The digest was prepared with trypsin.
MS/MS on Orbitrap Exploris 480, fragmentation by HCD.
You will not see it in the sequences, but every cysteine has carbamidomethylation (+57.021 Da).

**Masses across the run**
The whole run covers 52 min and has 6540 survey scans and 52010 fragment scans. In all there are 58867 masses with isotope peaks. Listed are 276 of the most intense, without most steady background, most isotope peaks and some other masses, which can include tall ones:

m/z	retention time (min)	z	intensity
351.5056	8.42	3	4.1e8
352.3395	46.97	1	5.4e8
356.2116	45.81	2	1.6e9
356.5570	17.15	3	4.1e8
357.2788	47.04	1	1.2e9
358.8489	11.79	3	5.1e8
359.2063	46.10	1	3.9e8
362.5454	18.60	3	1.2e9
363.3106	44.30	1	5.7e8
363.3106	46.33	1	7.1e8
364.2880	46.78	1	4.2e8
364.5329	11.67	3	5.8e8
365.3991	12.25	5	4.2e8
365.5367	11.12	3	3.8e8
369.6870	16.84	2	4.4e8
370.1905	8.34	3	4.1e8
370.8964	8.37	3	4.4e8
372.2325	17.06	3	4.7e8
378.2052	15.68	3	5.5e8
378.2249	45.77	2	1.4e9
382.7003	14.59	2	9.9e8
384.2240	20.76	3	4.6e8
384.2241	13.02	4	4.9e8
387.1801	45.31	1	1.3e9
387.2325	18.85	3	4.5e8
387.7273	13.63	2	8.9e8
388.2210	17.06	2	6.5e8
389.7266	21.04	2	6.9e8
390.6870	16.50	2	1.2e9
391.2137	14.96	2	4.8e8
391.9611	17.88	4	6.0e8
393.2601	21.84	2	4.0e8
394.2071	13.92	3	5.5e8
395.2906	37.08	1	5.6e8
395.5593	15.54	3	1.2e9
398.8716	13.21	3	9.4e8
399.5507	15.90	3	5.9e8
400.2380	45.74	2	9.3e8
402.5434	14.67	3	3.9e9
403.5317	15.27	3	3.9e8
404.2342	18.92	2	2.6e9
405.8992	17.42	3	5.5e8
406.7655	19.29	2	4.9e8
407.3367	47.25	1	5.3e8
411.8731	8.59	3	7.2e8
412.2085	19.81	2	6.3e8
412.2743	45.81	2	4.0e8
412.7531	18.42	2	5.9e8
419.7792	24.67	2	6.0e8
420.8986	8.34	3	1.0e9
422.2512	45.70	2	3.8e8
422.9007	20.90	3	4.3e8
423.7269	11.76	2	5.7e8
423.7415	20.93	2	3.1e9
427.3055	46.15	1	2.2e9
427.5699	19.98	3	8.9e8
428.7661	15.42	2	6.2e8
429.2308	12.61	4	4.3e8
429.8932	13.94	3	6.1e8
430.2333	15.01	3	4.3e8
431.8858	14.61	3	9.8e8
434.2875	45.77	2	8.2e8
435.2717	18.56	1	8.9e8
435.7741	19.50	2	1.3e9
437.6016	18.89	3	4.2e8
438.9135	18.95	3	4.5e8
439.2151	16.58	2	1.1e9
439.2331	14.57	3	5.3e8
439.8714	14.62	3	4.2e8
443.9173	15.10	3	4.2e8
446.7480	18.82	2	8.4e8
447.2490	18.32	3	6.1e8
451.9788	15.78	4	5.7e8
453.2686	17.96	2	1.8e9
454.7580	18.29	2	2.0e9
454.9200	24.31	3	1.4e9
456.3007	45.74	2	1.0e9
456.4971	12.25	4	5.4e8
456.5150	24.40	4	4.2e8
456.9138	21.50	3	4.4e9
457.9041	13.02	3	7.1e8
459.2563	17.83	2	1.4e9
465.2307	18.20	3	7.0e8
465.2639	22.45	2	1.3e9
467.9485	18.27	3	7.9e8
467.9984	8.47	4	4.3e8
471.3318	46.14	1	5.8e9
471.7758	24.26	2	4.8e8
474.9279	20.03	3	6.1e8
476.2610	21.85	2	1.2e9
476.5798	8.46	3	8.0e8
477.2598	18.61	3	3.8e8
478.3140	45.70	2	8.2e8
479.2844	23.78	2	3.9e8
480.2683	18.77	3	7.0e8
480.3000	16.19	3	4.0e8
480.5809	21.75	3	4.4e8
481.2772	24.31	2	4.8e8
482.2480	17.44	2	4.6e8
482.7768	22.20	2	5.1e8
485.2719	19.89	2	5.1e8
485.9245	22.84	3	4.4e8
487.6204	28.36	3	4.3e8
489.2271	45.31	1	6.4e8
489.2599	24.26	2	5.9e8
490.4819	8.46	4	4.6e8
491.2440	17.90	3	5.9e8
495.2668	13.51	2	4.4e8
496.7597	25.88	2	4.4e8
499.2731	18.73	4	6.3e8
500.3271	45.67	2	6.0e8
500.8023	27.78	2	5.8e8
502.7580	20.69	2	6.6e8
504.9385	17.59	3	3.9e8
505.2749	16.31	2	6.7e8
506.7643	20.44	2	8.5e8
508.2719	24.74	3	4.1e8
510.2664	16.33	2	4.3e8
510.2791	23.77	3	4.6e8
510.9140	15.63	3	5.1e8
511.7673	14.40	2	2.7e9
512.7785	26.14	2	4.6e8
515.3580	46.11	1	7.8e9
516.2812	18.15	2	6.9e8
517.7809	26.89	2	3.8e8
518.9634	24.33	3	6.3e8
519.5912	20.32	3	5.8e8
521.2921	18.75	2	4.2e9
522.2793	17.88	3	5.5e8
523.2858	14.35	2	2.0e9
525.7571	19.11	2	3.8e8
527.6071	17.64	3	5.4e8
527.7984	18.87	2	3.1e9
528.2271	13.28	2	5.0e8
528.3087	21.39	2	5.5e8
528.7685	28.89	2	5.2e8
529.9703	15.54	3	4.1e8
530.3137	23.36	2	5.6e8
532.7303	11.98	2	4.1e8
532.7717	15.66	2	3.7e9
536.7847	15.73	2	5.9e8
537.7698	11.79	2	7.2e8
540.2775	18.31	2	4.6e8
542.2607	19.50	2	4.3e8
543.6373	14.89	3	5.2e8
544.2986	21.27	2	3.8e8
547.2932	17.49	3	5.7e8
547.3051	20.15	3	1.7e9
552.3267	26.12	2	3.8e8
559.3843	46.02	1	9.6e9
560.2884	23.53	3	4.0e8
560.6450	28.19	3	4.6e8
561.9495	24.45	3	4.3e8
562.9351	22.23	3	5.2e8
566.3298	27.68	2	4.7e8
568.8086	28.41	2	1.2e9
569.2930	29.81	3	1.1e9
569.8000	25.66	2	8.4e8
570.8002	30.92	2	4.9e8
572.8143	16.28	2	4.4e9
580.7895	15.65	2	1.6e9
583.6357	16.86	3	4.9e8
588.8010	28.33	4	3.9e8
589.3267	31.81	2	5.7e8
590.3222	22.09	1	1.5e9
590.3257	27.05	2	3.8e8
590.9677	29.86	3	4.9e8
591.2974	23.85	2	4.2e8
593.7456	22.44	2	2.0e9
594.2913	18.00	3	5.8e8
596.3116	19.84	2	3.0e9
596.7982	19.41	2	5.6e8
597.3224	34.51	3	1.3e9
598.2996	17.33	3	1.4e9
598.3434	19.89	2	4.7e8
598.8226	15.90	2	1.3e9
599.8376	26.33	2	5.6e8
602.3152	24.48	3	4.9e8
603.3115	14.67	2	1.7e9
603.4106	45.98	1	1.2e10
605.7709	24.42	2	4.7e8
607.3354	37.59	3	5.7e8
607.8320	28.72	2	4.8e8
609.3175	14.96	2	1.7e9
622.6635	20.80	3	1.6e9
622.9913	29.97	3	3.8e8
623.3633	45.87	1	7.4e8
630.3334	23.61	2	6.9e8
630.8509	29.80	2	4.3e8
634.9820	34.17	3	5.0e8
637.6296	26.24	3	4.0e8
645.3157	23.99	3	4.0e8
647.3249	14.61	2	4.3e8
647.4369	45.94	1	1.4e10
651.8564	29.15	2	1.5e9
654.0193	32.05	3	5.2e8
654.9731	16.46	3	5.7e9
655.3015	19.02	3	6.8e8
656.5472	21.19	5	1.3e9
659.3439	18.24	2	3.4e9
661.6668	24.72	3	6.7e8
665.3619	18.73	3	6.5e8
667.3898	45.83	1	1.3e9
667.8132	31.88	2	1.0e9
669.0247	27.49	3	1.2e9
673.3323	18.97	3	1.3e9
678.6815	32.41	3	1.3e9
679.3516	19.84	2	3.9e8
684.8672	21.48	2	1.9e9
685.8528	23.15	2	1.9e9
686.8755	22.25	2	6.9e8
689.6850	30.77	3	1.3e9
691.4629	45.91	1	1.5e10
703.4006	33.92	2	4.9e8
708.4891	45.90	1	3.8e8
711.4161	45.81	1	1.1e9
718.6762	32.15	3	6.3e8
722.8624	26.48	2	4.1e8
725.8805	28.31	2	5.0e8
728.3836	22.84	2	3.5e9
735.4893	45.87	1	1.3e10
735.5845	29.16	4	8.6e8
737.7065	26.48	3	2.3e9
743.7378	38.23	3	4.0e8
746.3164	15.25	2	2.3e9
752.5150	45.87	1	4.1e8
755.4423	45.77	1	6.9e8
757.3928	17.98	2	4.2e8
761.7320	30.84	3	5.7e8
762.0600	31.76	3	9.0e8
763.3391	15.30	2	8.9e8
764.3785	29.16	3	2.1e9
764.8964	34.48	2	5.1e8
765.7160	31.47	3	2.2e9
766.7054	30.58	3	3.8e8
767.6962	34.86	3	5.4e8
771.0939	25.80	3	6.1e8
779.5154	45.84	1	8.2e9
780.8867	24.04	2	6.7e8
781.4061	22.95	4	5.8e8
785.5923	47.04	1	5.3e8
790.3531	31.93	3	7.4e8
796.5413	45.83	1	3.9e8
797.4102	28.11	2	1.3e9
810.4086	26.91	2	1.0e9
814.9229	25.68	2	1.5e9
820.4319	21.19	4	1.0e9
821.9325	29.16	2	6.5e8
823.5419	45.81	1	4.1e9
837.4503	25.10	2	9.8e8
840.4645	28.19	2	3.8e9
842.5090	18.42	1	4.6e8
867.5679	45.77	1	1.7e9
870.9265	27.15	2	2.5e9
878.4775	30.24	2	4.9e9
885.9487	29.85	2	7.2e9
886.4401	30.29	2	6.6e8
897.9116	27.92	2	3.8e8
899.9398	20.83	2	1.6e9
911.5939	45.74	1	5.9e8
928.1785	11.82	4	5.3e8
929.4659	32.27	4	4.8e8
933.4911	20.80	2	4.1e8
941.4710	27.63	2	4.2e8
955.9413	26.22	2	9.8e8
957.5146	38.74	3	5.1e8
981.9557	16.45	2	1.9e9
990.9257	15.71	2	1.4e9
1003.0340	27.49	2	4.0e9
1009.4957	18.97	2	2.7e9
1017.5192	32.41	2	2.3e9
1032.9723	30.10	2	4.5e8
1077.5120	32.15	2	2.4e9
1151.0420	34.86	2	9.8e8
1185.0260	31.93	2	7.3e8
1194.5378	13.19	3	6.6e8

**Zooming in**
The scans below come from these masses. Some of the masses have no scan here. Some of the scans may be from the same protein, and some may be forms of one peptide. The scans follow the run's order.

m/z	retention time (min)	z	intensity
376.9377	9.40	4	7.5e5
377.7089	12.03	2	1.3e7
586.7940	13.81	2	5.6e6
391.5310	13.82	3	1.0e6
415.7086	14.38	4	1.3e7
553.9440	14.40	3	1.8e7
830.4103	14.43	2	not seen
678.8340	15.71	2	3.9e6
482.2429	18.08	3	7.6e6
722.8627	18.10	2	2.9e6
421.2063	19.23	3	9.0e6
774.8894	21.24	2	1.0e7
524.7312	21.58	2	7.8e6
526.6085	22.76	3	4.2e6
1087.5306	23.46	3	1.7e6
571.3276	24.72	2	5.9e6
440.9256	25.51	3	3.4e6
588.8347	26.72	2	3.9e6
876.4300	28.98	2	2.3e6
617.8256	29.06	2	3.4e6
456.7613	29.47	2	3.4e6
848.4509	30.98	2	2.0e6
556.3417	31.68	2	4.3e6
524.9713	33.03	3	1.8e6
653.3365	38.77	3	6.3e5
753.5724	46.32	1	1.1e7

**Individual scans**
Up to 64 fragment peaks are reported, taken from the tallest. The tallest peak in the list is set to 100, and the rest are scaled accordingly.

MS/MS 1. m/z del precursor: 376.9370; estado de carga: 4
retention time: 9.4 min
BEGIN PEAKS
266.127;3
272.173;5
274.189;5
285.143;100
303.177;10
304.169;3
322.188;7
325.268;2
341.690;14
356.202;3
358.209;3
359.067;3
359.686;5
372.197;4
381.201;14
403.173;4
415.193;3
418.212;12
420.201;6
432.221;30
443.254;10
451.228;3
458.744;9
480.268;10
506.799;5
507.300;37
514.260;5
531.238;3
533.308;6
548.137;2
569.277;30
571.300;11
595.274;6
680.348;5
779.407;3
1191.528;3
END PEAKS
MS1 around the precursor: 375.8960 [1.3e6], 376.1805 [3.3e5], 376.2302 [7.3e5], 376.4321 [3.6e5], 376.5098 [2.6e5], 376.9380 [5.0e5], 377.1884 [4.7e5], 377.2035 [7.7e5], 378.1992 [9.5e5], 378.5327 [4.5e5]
Peak identities:
- 272.17: y2
- 381.20: y10+++
- 458.74: y8++
- 480.27: y4
- 514.26: y9-NH3++
- 571.30: y10++
- 680.35: y6
- 779.41: y7
Matches:
1) YAEPQHVAEHAPR	0.99

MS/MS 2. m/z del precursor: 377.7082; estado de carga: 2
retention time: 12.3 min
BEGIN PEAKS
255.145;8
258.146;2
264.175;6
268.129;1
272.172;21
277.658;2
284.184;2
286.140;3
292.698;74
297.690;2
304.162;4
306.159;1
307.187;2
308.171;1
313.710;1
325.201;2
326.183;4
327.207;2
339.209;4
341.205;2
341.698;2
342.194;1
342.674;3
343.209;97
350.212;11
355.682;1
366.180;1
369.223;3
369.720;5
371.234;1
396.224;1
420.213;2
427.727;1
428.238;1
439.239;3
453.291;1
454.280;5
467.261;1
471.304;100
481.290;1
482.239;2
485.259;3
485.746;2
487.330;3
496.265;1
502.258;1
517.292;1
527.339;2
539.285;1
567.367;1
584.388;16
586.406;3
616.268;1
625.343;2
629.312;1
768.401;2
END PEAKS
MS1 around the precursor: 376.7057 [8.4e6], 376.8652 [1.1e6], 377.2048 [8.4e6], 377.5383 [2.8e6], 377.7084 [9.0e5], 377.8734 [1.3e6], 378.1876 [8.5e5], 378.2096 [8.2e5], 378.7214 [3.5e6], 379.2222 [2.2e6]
Peak identities: none
Matches: none found

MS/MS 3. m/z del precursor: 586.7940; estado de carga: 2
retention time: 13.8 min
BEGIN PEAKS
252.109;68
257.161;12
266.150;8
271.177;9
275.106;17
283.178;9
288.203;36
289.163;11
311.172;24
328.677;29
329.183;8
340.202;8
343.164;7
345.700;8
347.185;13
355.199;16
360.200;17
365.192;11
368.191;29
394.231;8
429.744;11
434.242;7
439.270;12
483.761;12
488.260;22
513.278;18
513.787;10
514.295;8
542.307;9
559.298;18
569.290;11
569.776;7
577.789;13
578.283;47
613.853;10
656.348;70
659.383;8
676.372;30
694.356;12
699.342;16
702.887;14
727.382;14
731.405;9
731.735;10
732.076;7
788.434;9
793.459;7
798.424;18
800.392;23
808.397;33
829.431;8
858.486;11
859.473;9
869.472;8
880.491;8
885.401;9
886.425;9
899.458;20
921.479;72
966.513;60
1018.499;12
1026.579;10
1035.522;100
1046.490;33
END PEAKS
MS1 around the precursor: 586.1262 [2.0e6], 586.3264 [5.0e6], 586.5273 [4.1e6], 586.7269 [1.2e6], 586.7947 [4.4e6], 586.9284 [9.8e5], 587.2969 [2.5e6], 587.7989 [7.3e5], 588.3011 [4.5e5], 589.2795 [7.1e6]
Peak identities:
- 252.11: b2
- 271.18: y2-NH3
- 288.20: y2
- 347.19: b3-H2O
- 365.19: b3
- 577.79: precursor-H2O++
- 578.28: precursor-NH3++
- 694.36: y5
- 808.40: y6
- 921.48: y7
- 1018.50: y8-NH3
- 1035.52: y8
Matches:
1) HNLNNYELR	0.99

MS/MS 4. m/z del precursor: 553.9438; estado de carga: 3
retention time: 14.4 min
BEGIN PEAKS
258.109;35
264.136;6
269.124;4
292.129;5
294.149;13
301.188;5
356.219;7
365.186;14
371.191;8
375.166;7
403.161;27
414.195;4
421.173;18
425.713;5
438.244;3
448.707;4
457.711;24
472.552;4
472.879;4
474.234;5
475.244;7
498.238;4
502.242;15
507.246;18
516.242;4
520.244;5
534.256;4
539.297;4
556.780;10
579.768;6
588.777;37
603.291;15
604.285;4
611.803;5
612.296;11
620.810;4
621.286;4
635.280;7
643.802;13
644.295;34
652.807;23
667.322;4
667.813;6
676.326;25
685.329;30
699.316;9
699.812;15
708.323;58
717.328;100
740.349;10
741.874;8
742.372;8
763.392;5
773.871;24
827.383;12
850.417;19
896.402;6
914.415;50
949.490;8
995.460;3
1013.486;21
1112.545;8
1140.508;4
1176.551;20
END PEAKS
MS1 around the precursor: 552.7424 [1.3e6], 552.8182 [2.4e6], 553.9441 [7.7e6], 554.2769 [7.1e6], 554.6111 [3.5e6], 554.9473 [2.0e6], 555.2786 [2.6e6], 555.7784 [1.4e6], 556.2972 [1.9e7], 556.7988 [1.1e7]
Peak identities:
- 258.11: int(EQ)
- 264.14: int(QY-CO)
- 292.13: int(QY)
- 294.15: y2
- 301.19: y3-CH4SO
- 356.22: b3
- 365.19: y3
- 371.19: int(IEQ)
- 403.16: int(EQY-H2O)
- 414.20: y7++
- 421.17: int(EQY)
- 425.71: y8-CH4SO++
- 438.24: y4-CH4SO
- 448.71: y8-H2O++
- 457.71: y8++
- 475.24: y9-CH4SO++
- 498.24: y9-H2O++
- 502.24: y4
- 507.25: y9++
- 520.24: int(EQYV)
- 534.26: int(IEQY)
- 539.30: y5-CH4SO
- 556.78: y10-CH4SO++
- 579.77: y10-H2O++
- 588.78: y10++
- 603.29: y5
- 620.81: y11-CH4SO++
- 643.80: y11-H2O++
- 644.30: y11-NH3++
- 652.81: y11++
- 685.33: y12-CH4SO++
- 708.32: y12-H2O++
- 717.33: y12++
- 740.35: y6
- 741.87: y13-CH4SO++
- 742.37: y13-CH4SO++ isotope
- 773.87: y13++
- 827.38: y7
- 850.42: y8-CH4SO
- 896.40: y8-H2O
- 914.42: y8
- 949.49: y9-CH4SO
- 1013.49: y9
- 1112.55: y10-CH4SO
- 1176.55: y10
Matches:
1) LIEQYVSSHTHAM[Oxidation]K	0.99

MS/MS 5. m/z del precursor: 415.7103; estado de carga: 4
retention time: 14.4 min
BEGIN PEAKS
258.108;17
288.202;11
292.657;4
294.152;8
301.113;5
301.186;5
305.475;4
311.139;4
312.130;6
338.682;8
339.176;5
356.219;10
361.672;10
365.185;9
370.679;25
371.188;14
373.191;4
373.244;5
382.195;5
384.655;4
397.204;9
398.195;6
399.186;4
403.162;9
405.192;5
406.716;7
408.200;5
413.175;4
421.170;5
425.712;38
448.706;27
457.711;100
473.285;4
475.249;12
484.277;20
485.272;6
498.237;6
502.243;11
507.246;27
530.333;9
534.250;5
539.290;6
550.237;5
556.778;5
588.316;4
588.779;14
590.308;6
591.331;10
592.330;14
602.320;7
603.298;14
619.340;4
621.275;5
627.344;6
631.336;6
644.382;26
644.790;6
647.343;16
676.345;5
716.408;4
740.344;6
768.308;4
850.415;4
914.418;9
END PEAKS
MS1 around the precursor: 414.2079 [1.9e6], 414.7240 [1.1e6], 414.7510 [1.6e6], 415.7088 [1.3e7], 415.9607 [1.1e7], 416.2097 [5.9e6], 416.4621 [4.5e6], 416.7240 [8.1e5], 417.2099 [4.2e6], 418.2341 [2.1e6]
The same neutral mass as scan 4, in a different charge state and at about the same time. Shared peaks include that scan's y3, y4, y5, y6, y8, y8++, y9++ and y10++.
Peak identities:
- 258.11: int(EQ)
- 294.15: y2
- 301.19: y3-CH4SO
- 305.48: y8+++
- 312.13: int(SSH)
- 338.68: y6-CH4SO++
- 356.22: b3
- 361.67: y6-H2O++
- 365.19: y3
- 370.68: y6++
- 403.16: int(EQY-H2O)
- 405.19: y7-H2O++
- 413.18: int(SSHT)
- 421.17: int(EQY)
- 425.71: y8-CH4SO++
- 448.71: y8-H2O++
- 457.71: y8++
- 475.25: y9-CH4SO++
- 484.28: b4
- 498.24: y9-H2O++
- 502.24: y4
- 507.25: y9++
- 556.78: y10-CH4SO++
- 588.78: y10++
- 603.30: y5
- 647.34: b5
- 740.34: y6
- 850.42: y8-CH4SO
- 914.42: y8
Matches:
1) LIEQYVSSHTHAM[Oxidation]K	0.99

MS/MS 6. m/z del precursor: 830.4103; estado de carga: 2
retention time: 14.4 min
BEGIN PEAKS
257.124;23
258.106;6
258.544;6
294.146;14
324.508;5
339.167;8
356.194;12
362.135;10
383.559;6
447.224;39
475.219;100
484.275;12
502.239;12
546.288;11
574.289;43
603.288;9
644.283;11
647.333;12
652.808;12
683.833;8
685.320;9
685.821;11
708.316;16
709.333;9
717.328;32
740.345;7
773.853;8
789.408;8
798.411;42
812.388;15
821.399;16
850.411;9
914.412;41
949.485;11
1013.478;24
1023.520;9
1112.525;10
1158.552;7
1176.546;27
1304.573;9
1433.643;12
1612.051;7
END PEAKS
Same neutral mass as scan 4, in a different charge state and at about the same time. The peaks in common include that scan's y5, y6, y8, y9, y10, y11++, y12++ and y13++.
Peak identities:
- 294.15: y2
- 484.28: b4
- 502.24: y4
- 603.29: y5
- 644.28: y11-NH3++
- 647.33: b5
- 652.81: y11++
- 683.83: b12++
- 685.32: y12-CH4SO++
- 685.82: y12-CH4SO++ isotope
- 708.32: y12-H2O++
- 717.33: y12++
- 740.35: y6
- 773.85: y13++
- 798.41: precursor-CH4SO++
- 821.40: precursor-H2O++
- 850.41: y8-CH4SO
- 914.41: y8
- 949.49: y9-CH4SO
- 1013.48: y9
- 1176.55: y10
- 1433.64: y12
Matches:
1) LIEQYVSSHTHAM[Oxidation]K	0.99

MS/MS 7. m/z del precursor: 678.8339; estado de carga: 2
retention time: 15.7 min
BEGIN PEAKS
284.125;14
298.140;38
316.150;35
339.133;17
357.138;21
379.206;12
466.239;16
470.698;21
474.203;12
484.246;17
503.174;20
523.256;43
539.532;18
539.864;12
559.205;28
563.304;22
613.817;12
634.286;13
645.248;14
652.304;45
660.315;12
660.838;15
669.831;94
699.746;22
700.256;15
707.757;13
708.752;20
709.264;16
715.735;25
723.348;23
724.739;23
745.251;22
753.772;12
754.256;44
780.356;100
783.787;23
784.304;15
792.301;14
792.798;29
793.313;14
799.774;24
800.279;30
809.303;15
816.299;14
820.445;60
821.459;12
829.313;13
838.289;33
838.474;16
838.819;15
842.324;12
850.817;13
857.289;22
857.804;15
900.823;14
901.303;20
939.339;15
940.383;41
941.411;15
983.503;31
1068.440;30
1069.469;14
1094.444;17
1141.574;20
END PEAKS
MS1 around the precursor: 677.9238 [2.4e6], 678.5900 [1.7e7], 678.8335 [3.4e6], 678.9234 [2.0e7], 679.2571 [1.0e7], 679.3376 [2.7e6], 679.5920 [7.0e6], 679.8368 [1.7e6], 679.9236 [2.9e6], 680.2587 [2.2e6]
Peak identities:
- 357.14: b4-NH3
- 563.30: y5
- 669.83: precursor-H2O++
- 820.45: y8
- 983.50: y9
- 1141.57: y11
Matches:
1) QSGTYGSITVESK	0.90

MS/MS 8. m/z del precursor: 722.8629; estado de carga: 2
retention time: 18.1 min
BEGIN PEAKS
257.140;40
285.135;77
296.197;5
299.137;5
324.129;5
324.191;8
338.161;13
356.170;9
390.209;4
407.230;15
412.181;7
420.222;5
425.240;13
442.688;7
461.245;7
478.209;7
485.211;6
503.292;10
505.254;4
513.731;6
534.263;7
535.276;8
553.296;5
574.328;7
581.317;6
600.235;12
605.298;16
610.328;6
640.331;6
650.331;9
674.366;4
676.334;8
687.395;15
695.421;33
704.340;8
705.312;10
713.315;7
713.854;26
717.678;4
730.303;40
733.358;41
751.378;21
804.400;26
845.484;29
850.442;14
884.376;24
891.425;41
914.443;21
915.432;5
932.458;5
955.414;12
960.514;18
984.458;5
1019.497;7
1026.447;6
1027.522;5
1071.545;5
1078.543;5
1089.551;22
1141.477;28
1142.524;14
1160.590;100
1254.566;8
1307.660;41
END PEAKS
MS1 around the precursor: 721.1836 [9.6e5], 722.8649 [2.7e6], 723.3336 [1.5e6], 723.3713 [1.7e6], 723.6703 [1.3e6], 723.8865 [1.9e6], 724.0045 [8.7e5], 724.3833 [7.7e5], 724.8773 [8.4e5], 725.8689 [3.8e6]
Peak identities:
- 534.26: y5
- 605.30: y6
- 676.33: y7
- 713.85: precursor-H2O++
- 733.36: y8
- 891.43: y10
Matches:
1) LNPAGTASGAAMNAAK	0.85

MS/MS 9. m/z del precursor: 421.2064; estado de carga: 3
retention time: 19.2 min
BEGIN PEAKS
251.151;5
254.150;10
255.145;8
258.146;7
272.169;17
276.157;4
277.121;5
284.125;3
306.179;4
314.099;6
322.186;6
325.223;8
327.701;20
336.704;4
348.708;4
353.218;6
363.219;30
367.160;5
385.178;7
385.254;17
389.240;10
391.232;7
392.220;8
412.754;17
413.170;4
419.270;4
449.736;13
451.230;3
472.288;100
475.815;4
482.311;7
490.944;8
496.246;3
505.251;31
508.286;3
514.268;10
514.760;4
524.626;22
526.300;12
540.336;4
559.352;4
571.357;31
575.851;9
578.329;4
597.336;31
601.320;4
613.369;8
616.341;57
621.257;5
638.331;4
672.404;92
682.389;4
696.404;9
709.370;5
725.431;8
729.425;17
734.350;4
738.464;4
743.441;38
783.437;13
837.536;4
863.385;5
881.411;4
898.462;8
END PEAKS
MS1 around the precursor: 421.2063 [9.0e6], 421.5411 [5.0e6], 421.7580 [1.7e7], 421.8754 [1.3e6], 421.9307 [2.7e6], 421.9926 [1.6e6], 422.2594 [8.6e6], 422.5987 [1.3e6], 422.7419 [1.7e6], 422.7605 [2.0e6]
Peak identities: none
Matches: not identified

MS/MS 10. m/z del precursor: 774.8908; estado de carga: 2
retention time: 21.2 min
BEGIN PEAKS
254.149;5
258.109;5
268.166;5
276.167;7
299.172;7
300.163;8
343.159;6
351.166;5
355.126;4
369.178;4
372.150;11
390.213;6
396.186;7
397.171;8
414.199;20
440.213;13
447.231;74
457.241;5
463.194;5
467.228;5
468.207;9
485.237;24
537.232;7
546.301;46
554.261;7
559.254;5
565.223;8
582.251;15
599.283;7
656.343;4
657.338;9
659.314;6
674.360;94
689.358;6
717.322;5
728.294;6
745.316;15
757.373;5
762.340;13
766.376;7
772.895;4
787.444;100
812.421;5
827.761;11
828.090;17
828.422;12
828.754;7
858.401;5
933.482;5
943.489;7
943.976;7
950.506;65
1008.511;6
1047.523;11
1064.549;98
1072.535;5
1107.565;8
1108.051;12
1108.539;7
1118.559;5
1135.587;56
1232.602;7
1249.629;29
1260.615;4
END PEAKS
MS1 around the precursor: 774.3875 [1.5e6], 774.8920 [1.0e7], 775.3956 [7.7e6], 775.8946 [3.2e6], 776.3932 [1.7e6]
Peak identities:
- 276.17: y2
- 299.17: int(LNA)
- 390.21: y3
- 396.19: b4-H2O
- 397.17: b4-NH3
- 414.20: b4
- 447.23: y4
- 457.24: a5
- 463.19: int(NANY)
- 467.23: b5-H2O
- 468.21: b5-NH3
- 485.24: b5
- 546.30: y5
- 582.25: b6-NH3
- 599.28: b6
- 656.34: y6-H2O
- 657.34: y6-NH3
- 674.36: y6
- 745.32: b7-NH3
- 762.34: b7
- 766.38: precursor-NH3++
- 787.44: y7
- 858.40: b8-NH3
- 933.48: y8-NH3
- 950.51: y8
- 1047.52: y9-NH3
- 1064.55: y9
- 1118.56: y10-NH3
- 1135.59: y10
- 1232.60: y11-NH3
- 1249.63: y11
Matches:
1) ADLNANYIQVGNTR	0.99

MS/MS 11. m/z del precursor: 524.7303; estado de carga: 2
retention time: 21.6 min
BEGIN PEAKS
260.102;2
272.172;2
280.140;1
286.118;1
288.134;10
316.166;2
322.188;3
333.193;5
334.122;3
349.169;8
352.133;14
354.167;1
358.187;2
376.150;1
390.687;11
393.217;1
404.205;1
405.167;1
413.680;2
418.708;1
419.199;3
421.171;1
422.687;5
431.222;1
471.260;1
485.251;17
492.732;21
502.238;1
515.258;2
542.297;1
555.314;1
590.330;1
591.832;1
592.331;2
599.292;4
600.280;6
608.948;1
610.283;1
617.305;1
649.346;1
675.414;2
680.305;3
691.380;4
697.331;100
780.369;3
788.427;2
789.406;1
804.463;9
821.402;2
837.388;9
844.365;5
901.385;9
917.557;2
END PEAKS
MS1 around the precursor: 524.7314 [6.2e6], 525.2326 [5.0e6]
Peak identities:
- 288.13: b3-CH4SO
- 322.19: y2
- 334.12: b3-H2O
- 349.17: y5++
- 352.13: b3
- 376.15: int(PDY)
- 390.69: y6-CH4SO++
- 413.68: y6-H2O++
- 422.69: y6++
- 485.25: y3
- 492.73: precursor-CH4SO++
- 600.28: y4
- 680.31: y5-NH3
- 697.33: y5
- 780.37: y6-CH4SO
- 837.39: y7-CH4SO
- 844.37: y6
- 901.39: y7
Matches:
1) FGM[Oxidation]PDYFR	0.99

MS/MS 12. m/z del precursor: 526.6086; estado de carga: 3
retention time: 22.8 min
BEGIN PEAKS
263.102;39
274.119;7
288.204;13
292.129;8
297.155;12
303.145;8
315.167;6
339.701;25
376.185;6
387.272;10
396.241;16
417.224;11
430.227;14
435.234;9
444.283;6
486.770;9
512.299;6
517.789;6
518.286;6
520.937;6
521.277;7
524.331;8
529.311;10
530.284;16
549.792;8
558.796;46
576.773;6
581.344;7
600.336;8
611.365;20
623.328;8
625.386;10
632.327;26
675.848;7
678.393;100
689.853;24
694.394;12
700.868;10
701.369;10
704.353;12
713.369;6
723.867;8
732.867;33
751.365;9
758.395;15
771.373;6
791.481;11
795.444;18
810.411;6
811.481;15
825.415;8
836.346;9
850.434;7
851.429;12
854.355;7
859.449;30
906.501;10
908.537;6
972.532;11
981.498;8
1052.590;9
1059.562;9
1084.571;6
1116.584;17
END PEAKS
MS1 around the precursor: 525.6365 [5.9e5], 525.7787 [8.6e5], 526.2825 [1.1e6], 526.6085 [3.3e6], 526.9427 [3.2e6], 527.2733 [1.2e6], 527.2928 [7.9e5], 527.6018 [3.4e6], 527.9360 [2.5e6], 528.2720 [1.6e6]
Peak identities:
- 274.12: int(GSF-H2O)
- 288.20: y2
- 292.13: int(GSF)
- 297.16: b4-H2O
- 315.17: b4
- 387.27: y3
- 430.23: y7++
- 486.77: y8++
- 520.94: precursor-NH3+++
- 521.28: y9-H2O++
- 524.33: y4
- 530.28: y9++
- 549.79: y10-H2O++
- 558.80: y10++
- 600.34: y11-CH4SO++
- 611.37: y5
- 623.33: y11-H2O++
- 632.33: y11++
- 675.85: y12++
- 700.87: y14-CH4SO++
- 701.37: b8-H2O
- 704.35: y13++
- 723.87: y14-H2O++
- 732.87: y14++
- 758.40: y6
- 795.44: y7-CH4SO
- 859.45: y7
- 908.54: y8-CH4SO
- 972.53: y8
- 1052.59: y10-CH4SO
- 1059.56: y9
- 1116.58: y10
Matches:
1) LGGSFGSLTM[Oxidation]SHVIR	0.99
Apparently also in the isolation window: FDIPHSLPK [z=2] - b2 263.10, b3 376.19, y4 444.28, y5 581.34, y6 678.39, y7 791.48, b7 810.41, y8 906.50

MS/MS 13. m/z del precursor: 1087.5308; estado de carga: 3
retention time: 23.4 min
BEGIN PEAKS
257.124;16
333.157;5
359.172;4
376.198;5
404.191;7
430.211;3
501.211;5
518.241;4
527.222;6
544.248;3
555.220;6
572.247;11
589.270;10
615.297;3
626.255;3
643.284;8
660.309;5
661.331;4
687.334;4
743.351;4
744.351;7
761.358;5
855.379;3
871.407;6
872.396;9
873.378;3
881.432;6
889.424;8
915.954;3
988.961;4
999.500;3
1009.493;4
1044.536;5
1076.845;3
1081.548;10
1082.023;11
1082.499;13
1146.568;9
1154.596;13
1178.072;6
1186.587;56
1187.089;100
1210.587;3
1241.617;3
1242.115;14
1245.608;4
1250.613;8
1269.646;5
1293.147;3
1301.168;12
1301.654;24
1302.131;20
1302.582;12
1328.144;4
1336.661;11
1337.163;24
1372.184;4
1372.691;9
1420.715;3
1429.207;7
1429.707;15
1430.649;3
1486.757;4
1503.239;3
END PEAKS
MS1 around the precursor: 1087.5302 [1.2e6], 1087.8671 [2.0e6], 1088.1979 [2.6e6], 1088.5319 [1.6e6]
Peak identities:
- 257.12: b3
- 333.16: int(NAF)
- 376.20: a4
- 404.19: b4
- 501.21: b5-NH3
- 518.24: b5
- 572.25: b6-NH3
- 589.27: b6
- 643.28: b7-NH3
- 660.31: b7
- 687.33: y12++
- 743.35: b8-H2O
- 761.36: b8
- 871.41: b9-H2O
- 872.40: b9-NH3
- 881.43: y8
- 889.42: b9
- 988.96: y18++
- 1009.49: y9
- 1081.55: b11-H2O
- 1146.57: y10
- 1178.07: y22-NH3++
- 1186.59: y22++
- 1187.09: y22++ isotope
- 1210.59: b24-NH3++
- 1241.62: y23-H2O++
- 1242.12: y23-NH3++
- 1245.61: y11
- 1250.61: y23++
- 1328.14: y25-NH3++
- 1336.66: y25++
- 1337.16: y25++ isotope
- 1372.18: y26++
- 1372.69: y26++ isotope
- 1429.21: y27++
- 1429.71: y27++ isotope
- 1486.76: y13
Matches:
1) ANAFNAATQPLGQM[Oxidation]ANSAIQVHQGYSQAEVK	0.90

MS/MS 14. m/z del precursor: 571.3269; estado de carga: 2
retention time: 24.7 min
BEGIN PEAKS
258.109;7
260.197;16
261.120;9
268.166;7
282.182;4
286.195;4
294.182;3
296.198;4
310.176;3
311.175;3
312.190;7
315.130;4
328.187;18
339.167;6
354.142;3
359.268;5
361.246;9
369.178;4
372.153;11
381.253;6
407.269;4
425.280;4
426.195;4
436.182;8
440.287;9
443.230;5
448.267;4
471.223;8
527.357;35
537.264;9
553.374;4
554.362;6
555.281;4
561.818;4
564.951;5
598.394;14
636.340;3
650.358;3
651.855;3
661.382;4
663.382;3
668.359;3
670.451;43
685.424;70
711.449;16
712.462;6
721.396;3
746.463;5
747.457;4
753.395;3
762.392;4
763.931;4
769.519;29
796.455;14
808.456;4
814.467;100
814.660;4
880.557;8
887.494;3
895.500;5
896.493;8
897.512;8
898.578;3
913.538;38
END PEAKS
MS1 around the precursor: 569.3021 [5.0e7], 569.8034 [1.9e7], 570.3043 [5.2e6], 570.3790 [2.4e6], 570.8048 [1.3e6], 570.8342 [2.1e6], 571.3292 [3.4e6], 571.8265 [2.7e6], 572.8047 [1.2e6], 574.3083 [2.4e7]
Peak identities:
- 260.20: y2
- 268.17: int(PAV)
- 310.18: b3-H2O
- 328.19: b3
- 359.27: y3
- 381.25: int(PAVL)
- 448.27: y9-H2O++
- 527.36: y5
- 598.39: y6
- 685.42: y7
- 796.46: y8-H2O
- 814.47: y8
- 913.54: y9
Matches:
1) DLVESAPAVLK	0.99

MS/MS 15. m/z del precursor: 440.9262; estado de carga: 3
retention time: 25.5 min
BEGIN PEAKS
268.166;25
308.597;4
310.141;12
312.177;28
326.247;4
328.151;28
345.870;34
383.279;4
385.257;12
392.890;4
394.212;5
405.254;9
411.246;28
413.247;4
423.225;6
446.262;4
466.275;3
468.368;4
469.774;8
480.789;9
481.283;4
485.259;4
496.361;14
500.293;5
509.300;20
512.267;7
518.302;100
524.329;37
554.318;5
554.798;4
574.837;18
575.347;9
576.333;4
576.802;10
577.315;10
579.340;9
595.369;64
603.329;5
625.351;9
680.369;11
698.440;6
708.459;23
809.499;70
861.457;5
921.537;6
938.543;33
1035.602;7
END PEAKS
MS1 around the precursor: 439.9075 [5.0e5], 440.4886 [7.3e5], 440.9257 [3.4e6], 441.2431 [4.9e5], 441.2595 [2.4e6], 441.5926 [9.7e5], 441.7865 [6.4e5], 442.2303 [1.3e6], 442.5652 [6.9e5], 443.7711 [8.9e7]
Peak identities:
- 268.17: b3-H2O
- 345.87: y9+++
- 466.28: b9++
- 500.29: y4-H2O
- 509.30: y9-H2O++
- 518.30: y4
- 574.84: y10++
- 1035.60: y9
Matches:
1) TALVIHPAQKDK	0.30

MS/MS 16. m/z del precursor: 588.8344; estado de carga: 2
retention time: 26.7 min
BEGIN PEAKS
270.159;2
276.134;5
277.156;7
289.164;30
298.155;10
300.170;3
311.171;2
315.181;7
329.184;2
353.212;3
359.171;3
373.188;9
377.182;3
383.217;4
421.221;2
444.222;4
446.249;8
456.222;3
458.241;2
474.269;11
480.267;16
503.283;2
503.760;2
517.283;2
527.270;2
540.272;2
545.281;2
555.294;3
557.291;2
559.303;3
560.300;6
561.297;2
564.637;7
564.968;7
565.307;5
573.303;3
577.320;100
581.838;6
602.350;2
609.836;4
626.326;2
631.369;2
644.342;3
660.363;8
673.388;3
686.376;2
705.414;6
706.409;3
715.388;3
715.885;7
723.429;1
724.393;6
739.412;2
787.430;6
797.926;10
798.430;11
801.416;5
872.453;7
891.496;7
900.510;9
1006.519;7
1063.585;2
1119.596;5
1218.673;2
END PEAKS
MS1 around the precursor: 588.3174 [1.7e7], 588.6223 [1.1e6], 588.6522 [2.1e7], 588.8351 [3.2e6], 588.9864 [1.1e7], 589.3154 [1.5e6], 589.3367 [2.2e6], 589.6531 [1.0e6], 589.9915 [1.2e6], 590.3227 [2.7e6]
Peak identities:
- 277.16: b2
- 503.28: y5
- 602.35: y6
- 673.39: y7
- 787.43: y8
- 900.51: y9
- 1063.59: y10
Matches:
1) LYLNAVADAVK	0.90
Apparently also in the isolation window: APFQTVLDWKPPHAR [z=3] - y3 383.22, b4 444.22, y4 480.27, y5 577.32, b6 644.34, y6 705.41, b8 872.45, y7 891.50, y8 1006.52, y10 1218.67

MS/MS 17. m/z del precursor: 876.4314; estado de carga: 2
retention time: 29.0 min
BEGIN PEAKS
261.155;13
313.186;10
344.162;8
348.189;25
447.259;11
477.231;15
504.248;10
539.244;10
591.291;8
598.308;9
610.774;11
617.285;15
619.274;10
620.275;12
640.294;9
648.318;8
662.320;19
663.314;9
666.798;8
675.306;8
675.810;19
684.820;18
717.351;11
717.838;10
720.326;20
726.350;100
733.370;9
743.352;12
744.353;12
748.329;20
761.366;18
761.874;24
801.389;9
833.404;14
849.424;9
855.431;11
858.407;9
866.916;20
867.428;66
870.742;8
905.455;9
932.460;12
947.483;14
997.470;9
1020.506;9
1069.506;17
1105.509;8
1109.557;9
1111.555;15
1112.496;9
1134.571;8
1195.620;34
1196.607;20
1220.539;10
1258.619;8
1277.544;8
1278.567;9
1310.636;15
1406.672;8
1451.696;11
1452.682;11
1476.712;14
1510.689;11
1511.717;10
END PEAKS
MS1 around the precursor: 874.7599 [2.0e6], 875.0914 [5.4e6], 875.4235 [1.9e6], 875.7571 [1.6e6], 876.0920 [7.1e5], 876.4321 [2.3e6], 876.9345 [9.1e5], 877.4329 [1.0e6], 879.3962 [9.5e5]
Peak identities:
- 261.16: y2
- 313.19: b3
- 447.26: y4
- 539.24: b5-H2O
- 598.31: y10++
- 801.39: b7
- 867.43: precursor-H2O++
- 1195.62: y10
- 1310.64: y11
- 1510.69: y13
Matches:
1) QLAEDPFNNYLSVNK	0.99

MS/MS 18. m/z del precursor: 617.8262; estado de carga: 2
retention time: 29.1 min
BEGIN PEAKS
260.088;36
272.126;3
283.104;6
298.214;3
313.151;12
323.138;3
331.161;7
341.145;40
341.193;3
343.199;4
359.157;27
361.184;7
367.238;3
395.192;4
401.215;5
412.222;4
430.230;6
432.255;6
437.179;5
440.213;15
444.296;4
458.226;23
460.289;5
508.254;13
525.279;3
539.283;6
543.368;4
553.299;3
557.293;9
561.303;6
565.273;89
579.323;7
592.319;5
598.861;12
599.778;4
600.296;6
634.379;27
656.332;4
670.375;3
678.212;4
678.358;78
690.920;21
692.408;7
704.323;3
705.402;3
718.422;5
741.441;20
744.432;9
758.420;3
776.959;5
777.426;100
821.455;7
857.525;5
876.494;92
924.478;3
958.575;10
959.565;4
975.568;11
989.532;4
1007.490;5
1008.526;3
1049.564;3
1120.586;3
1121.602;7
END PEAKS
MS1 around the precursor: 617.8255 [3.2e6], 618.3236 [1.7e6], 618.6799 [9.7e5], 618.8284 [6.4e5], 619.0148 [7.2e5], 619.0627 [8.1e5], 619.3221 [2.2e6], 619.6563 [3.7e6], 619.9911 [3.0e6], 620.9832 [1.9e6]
Peak identities:
- 260.09: b3
- 298.21: int(VVV)
- 331.16: a4
- 341.15: b4-H2O
- 343.20: int(GSVV)
- 359.16: b4
- 361.18: y3
- 430.23: a5
- 440.21: b5-H2O
- 458.23: b5
- 508.25: y4
- 539.28: b6-H2O
- 557.29: b6
- 565.27: y5
- 670.38: b7
- 678.36: y6
- 777.43: y7
- 876.49: y8
- 975.57: y9
Matches:
1) DGSVVVLGFADR	0.99

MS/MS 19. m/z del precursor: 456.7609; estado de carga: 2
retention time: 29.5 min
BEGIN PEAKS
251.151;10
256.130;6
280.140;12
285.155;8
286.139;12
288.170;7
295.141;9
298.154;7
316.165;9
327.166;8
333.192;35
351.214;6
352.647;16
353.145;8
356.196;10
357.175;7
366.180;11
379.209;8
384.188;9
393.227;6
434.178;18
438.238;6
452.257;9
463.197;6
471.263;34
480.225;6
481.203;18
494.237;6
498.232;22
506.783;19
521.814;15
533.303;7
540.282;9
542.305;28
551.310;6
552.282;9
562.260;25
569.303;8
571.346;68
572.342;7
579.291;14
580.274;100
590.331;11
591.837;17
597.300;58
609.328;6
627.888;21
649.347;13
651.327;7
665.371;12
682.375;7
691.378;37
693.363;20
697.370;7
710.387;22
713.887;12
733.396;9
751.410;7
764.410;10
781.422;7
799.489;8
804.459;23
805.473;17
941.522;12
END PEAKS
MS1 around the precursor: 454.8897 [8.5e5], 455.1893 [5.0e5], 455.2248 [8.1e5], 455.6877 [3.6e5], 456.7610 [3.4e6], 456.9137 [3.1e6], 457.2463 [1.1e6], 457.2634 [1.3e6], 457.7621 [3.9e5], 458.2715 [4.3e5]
Peak identities:
- 256.13: int(PSA)
- 285.16: int(ANV)
- 295.14: b4-H2O
- 327.17: int(PSAA)
- 356.20: a5
- 366.18: b5-H2O
- 384.19: b5
- 480.23: b6-H2O
- 481.20: b6-NH3
- 498.23: b6
- 540.28: int(PSAANV)
- 569.30: a7
- 579.29: b7-H2O
- 580.27: b7-NH3
- 597.30: b7
- 693.36: b8-NH3
- 710.39: b8
- 781.42: b9
Matches:
1) GPSAANVIAI	0.98
Apparently also in the isolation window: ADVAAHITGTVWK [z=3] - b3 286.14, y2 333.19, b4 357.18, y5 590.33, y6 691.38, y7 804.46, y8 941.52

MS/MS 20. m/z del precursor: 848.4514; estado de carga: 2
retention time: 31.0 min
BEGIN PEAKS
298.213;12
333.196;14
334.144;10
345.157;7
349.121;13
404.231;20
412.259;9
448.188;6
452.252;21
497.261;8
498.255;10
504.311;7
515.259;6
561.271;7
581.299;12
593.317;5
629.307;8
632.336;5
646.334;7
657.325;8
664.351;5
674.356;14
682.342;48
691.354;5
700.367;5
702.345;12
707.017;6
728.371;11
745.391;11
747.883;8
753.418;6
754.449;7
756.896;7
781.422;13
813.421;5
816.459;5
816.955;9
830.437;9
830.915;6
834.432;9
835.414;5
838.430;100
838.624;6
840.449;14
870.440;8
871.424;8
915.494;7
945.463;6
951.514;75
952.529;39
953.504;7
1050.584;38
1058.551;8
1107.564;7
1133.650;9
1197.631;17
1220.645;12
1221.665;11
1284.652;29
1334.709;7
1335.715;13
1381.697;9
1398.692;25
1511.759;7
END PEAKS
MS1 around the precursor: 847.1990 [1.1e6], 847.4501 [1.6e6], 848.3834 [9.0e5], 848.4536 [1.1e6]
Peak identities:
- 298.21: b3
- 334.14: int(AM[Dioxidation]V)
- 349.12: int(NAM[Dioxidation])
- 412.26: b4
- 448.19: int(NAM[Dioxidation]V)
- 452.25: y4
- 581.30: y5
- 629.31: b6-NH3
- 646.33: b6
- 682.34: y6
- 728.37: b7-NH3
- 745.39: b7
- 747.88: y14-NH3++
- 781.42: y7
- 838.43: y8
- 915.49: b9
- 951.51: y9
- 1050.58: y10
- 1284.65: y12
- 1398.69: y13
- 1511.76: y14
Matches:
1) ALLNAM[Dioxidation]VIGVTEGFTK	0.80

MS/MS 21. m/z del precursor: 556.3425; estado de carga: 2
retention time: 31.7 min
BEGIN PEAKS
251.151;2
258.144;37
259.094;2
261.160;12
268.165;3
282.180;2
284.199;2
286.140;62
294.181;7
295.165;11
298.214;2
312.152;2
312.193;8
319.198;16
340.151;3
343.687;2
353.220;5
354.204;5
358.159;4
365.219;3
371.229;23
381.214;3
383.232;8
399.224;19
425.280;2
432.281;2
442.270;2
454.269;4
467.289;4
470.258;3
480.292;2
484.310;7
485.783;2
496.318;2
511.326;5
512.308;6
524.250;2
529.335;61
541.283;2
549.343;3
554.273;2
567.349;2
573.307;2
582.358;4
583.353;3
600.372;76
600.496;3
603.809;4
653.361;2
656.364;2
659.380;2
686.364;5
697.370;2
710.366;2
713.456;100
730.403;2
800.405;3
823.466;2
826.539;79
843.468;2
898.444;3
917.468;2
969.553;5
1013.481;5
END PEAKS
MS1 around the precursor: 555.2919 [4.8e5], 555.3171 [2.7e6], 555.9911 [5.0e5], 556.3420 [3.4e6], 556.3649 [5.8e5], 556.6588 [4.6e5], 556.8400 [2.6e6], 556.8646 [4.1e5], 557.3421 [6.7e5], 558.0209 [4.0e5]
Peak identities: none
Matches: not identified

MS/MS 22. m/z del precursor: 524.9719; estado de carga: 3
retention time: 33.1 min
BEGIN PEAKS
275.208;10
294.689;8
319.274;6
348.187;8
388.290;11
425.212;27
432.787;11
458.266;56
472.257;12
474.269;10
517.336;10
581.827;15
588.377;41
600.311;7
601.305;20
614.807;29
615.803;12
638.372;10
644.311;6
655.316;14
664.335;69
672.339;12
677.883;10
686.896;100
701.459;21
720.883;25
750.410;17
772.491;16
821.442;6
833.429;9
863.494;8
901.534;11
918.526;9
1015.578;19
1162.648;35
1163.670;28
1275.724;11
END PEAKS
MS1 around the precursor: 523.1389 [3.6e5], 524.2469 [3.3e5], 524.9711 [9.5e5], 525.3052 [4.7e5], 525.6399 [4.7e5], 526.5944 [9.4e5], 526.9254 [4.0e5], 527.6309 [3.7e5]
Peak identities:
- 275.21: y2
- 294.69: y5++
- 388.29: y3
- 458.27: y12+++
- 472.26: int(PLFN)
- 517.34: y4
- 581.83: y10++
- 588.38: y5
- 638.37: y11++
- 672.34: int(PLFNEA)
- 677.88: y12-H2O++
- 686.90: y12++
- 701.46: y6
- 772.49: y7
- 901.53: y8
- 1015.58: y9
- 1162.65: y10
- 1275.72: y11
Matches:
1) TVPLFNEALAELKK	0.99

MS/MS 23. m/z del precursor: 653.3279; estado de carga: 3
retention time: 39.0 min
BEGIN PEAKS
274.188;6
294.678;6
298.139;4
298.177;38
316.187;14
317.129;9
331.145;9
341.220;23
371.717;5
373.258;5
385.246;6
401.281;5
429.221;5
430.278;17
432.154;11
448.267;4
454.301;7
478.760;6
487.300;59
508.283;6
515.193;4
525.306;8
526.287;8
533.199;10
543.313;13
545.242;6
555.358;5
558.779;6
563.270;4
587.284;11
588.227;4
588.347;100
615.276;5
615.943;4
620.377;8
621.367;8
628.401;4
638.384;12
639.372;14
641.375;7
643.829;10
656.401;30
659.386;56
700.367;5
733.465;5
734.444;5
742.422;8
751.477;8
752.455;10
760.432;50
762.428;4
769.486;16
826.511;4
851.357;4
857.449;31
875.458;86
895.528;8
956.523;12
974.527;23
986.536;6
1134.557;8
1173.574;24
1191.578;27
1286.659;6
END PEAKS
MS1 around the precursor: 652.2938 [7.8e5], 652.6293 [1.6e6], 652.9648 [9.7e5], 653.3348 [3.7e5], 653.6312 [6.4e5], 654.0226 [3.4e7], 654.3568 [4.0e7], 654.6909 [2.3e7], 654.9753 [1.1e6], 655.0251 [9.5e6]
Peak identities: none
Matches: unassigned
Some peaks fit a peptide that may have been co-isolated: TTLLNLIGCVDTATGGVVR [z=3] - y2 274.19, b3 316.19, y3 373.26, y4 430.28, y5 487.30, b5 543.31, y6 588.35, b6 656.40, y7 659.39, y8 760.43, b7 769.49, y9 875.46, y10 974.53, b9 986.54, y11 1134.56, y12 1191.58

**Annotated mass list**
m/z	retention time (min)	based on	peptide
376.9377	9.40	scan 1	YAEPQHVAEHAPR
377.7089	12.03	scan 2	not assigned
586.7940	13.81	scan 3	HNLNNYELR
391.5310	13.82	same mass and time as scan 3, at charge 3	HNLNNYELR
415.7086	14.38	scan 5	LIEQYVSSHTHAM[Oxidation]K
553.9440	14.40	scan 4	LIEQYVSSHTHAM[Oxidation]K
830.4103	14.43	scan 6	LIEQYVSSHTHAM[Oxidation]K
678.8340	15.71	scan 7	QSGTYGSITVESK
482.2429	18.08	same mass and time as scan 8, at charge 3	LNPAGTASGAAMNAAK
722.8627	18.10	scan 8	LNPAGTASGAAMNAAK
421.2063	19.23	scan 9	not assigned
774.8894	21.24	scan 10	ADLNANYIQVGNTR
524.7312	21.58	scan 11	FGM[Oxidation]PDYFR
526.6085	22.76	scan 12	LGGSFGSLTM[Oxidation]SHVIR
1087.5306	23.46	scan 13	ANAFNAATQPLGQM[Oxidation]ANSAIQVHQGYSQAEVK
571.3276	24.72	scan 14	DLVESAPAVLK
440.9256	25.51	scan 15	TALVIHPAQKDK (only a guess)
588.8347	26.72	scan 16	LYLNAVADAVK
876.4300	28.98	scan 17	QLAEDPFNNYLSVNK
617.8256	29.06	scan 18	DGSVVVLGFADR
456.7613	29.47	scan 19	GPSAANVIAI
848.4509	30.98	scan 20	ALLNAM[Dioxidation]VIGVTEGFTK (uncertain)
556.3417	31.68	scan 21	not assigned
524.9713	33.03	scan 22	TVPLFNEALAELKK
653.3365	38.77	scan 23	not assigned
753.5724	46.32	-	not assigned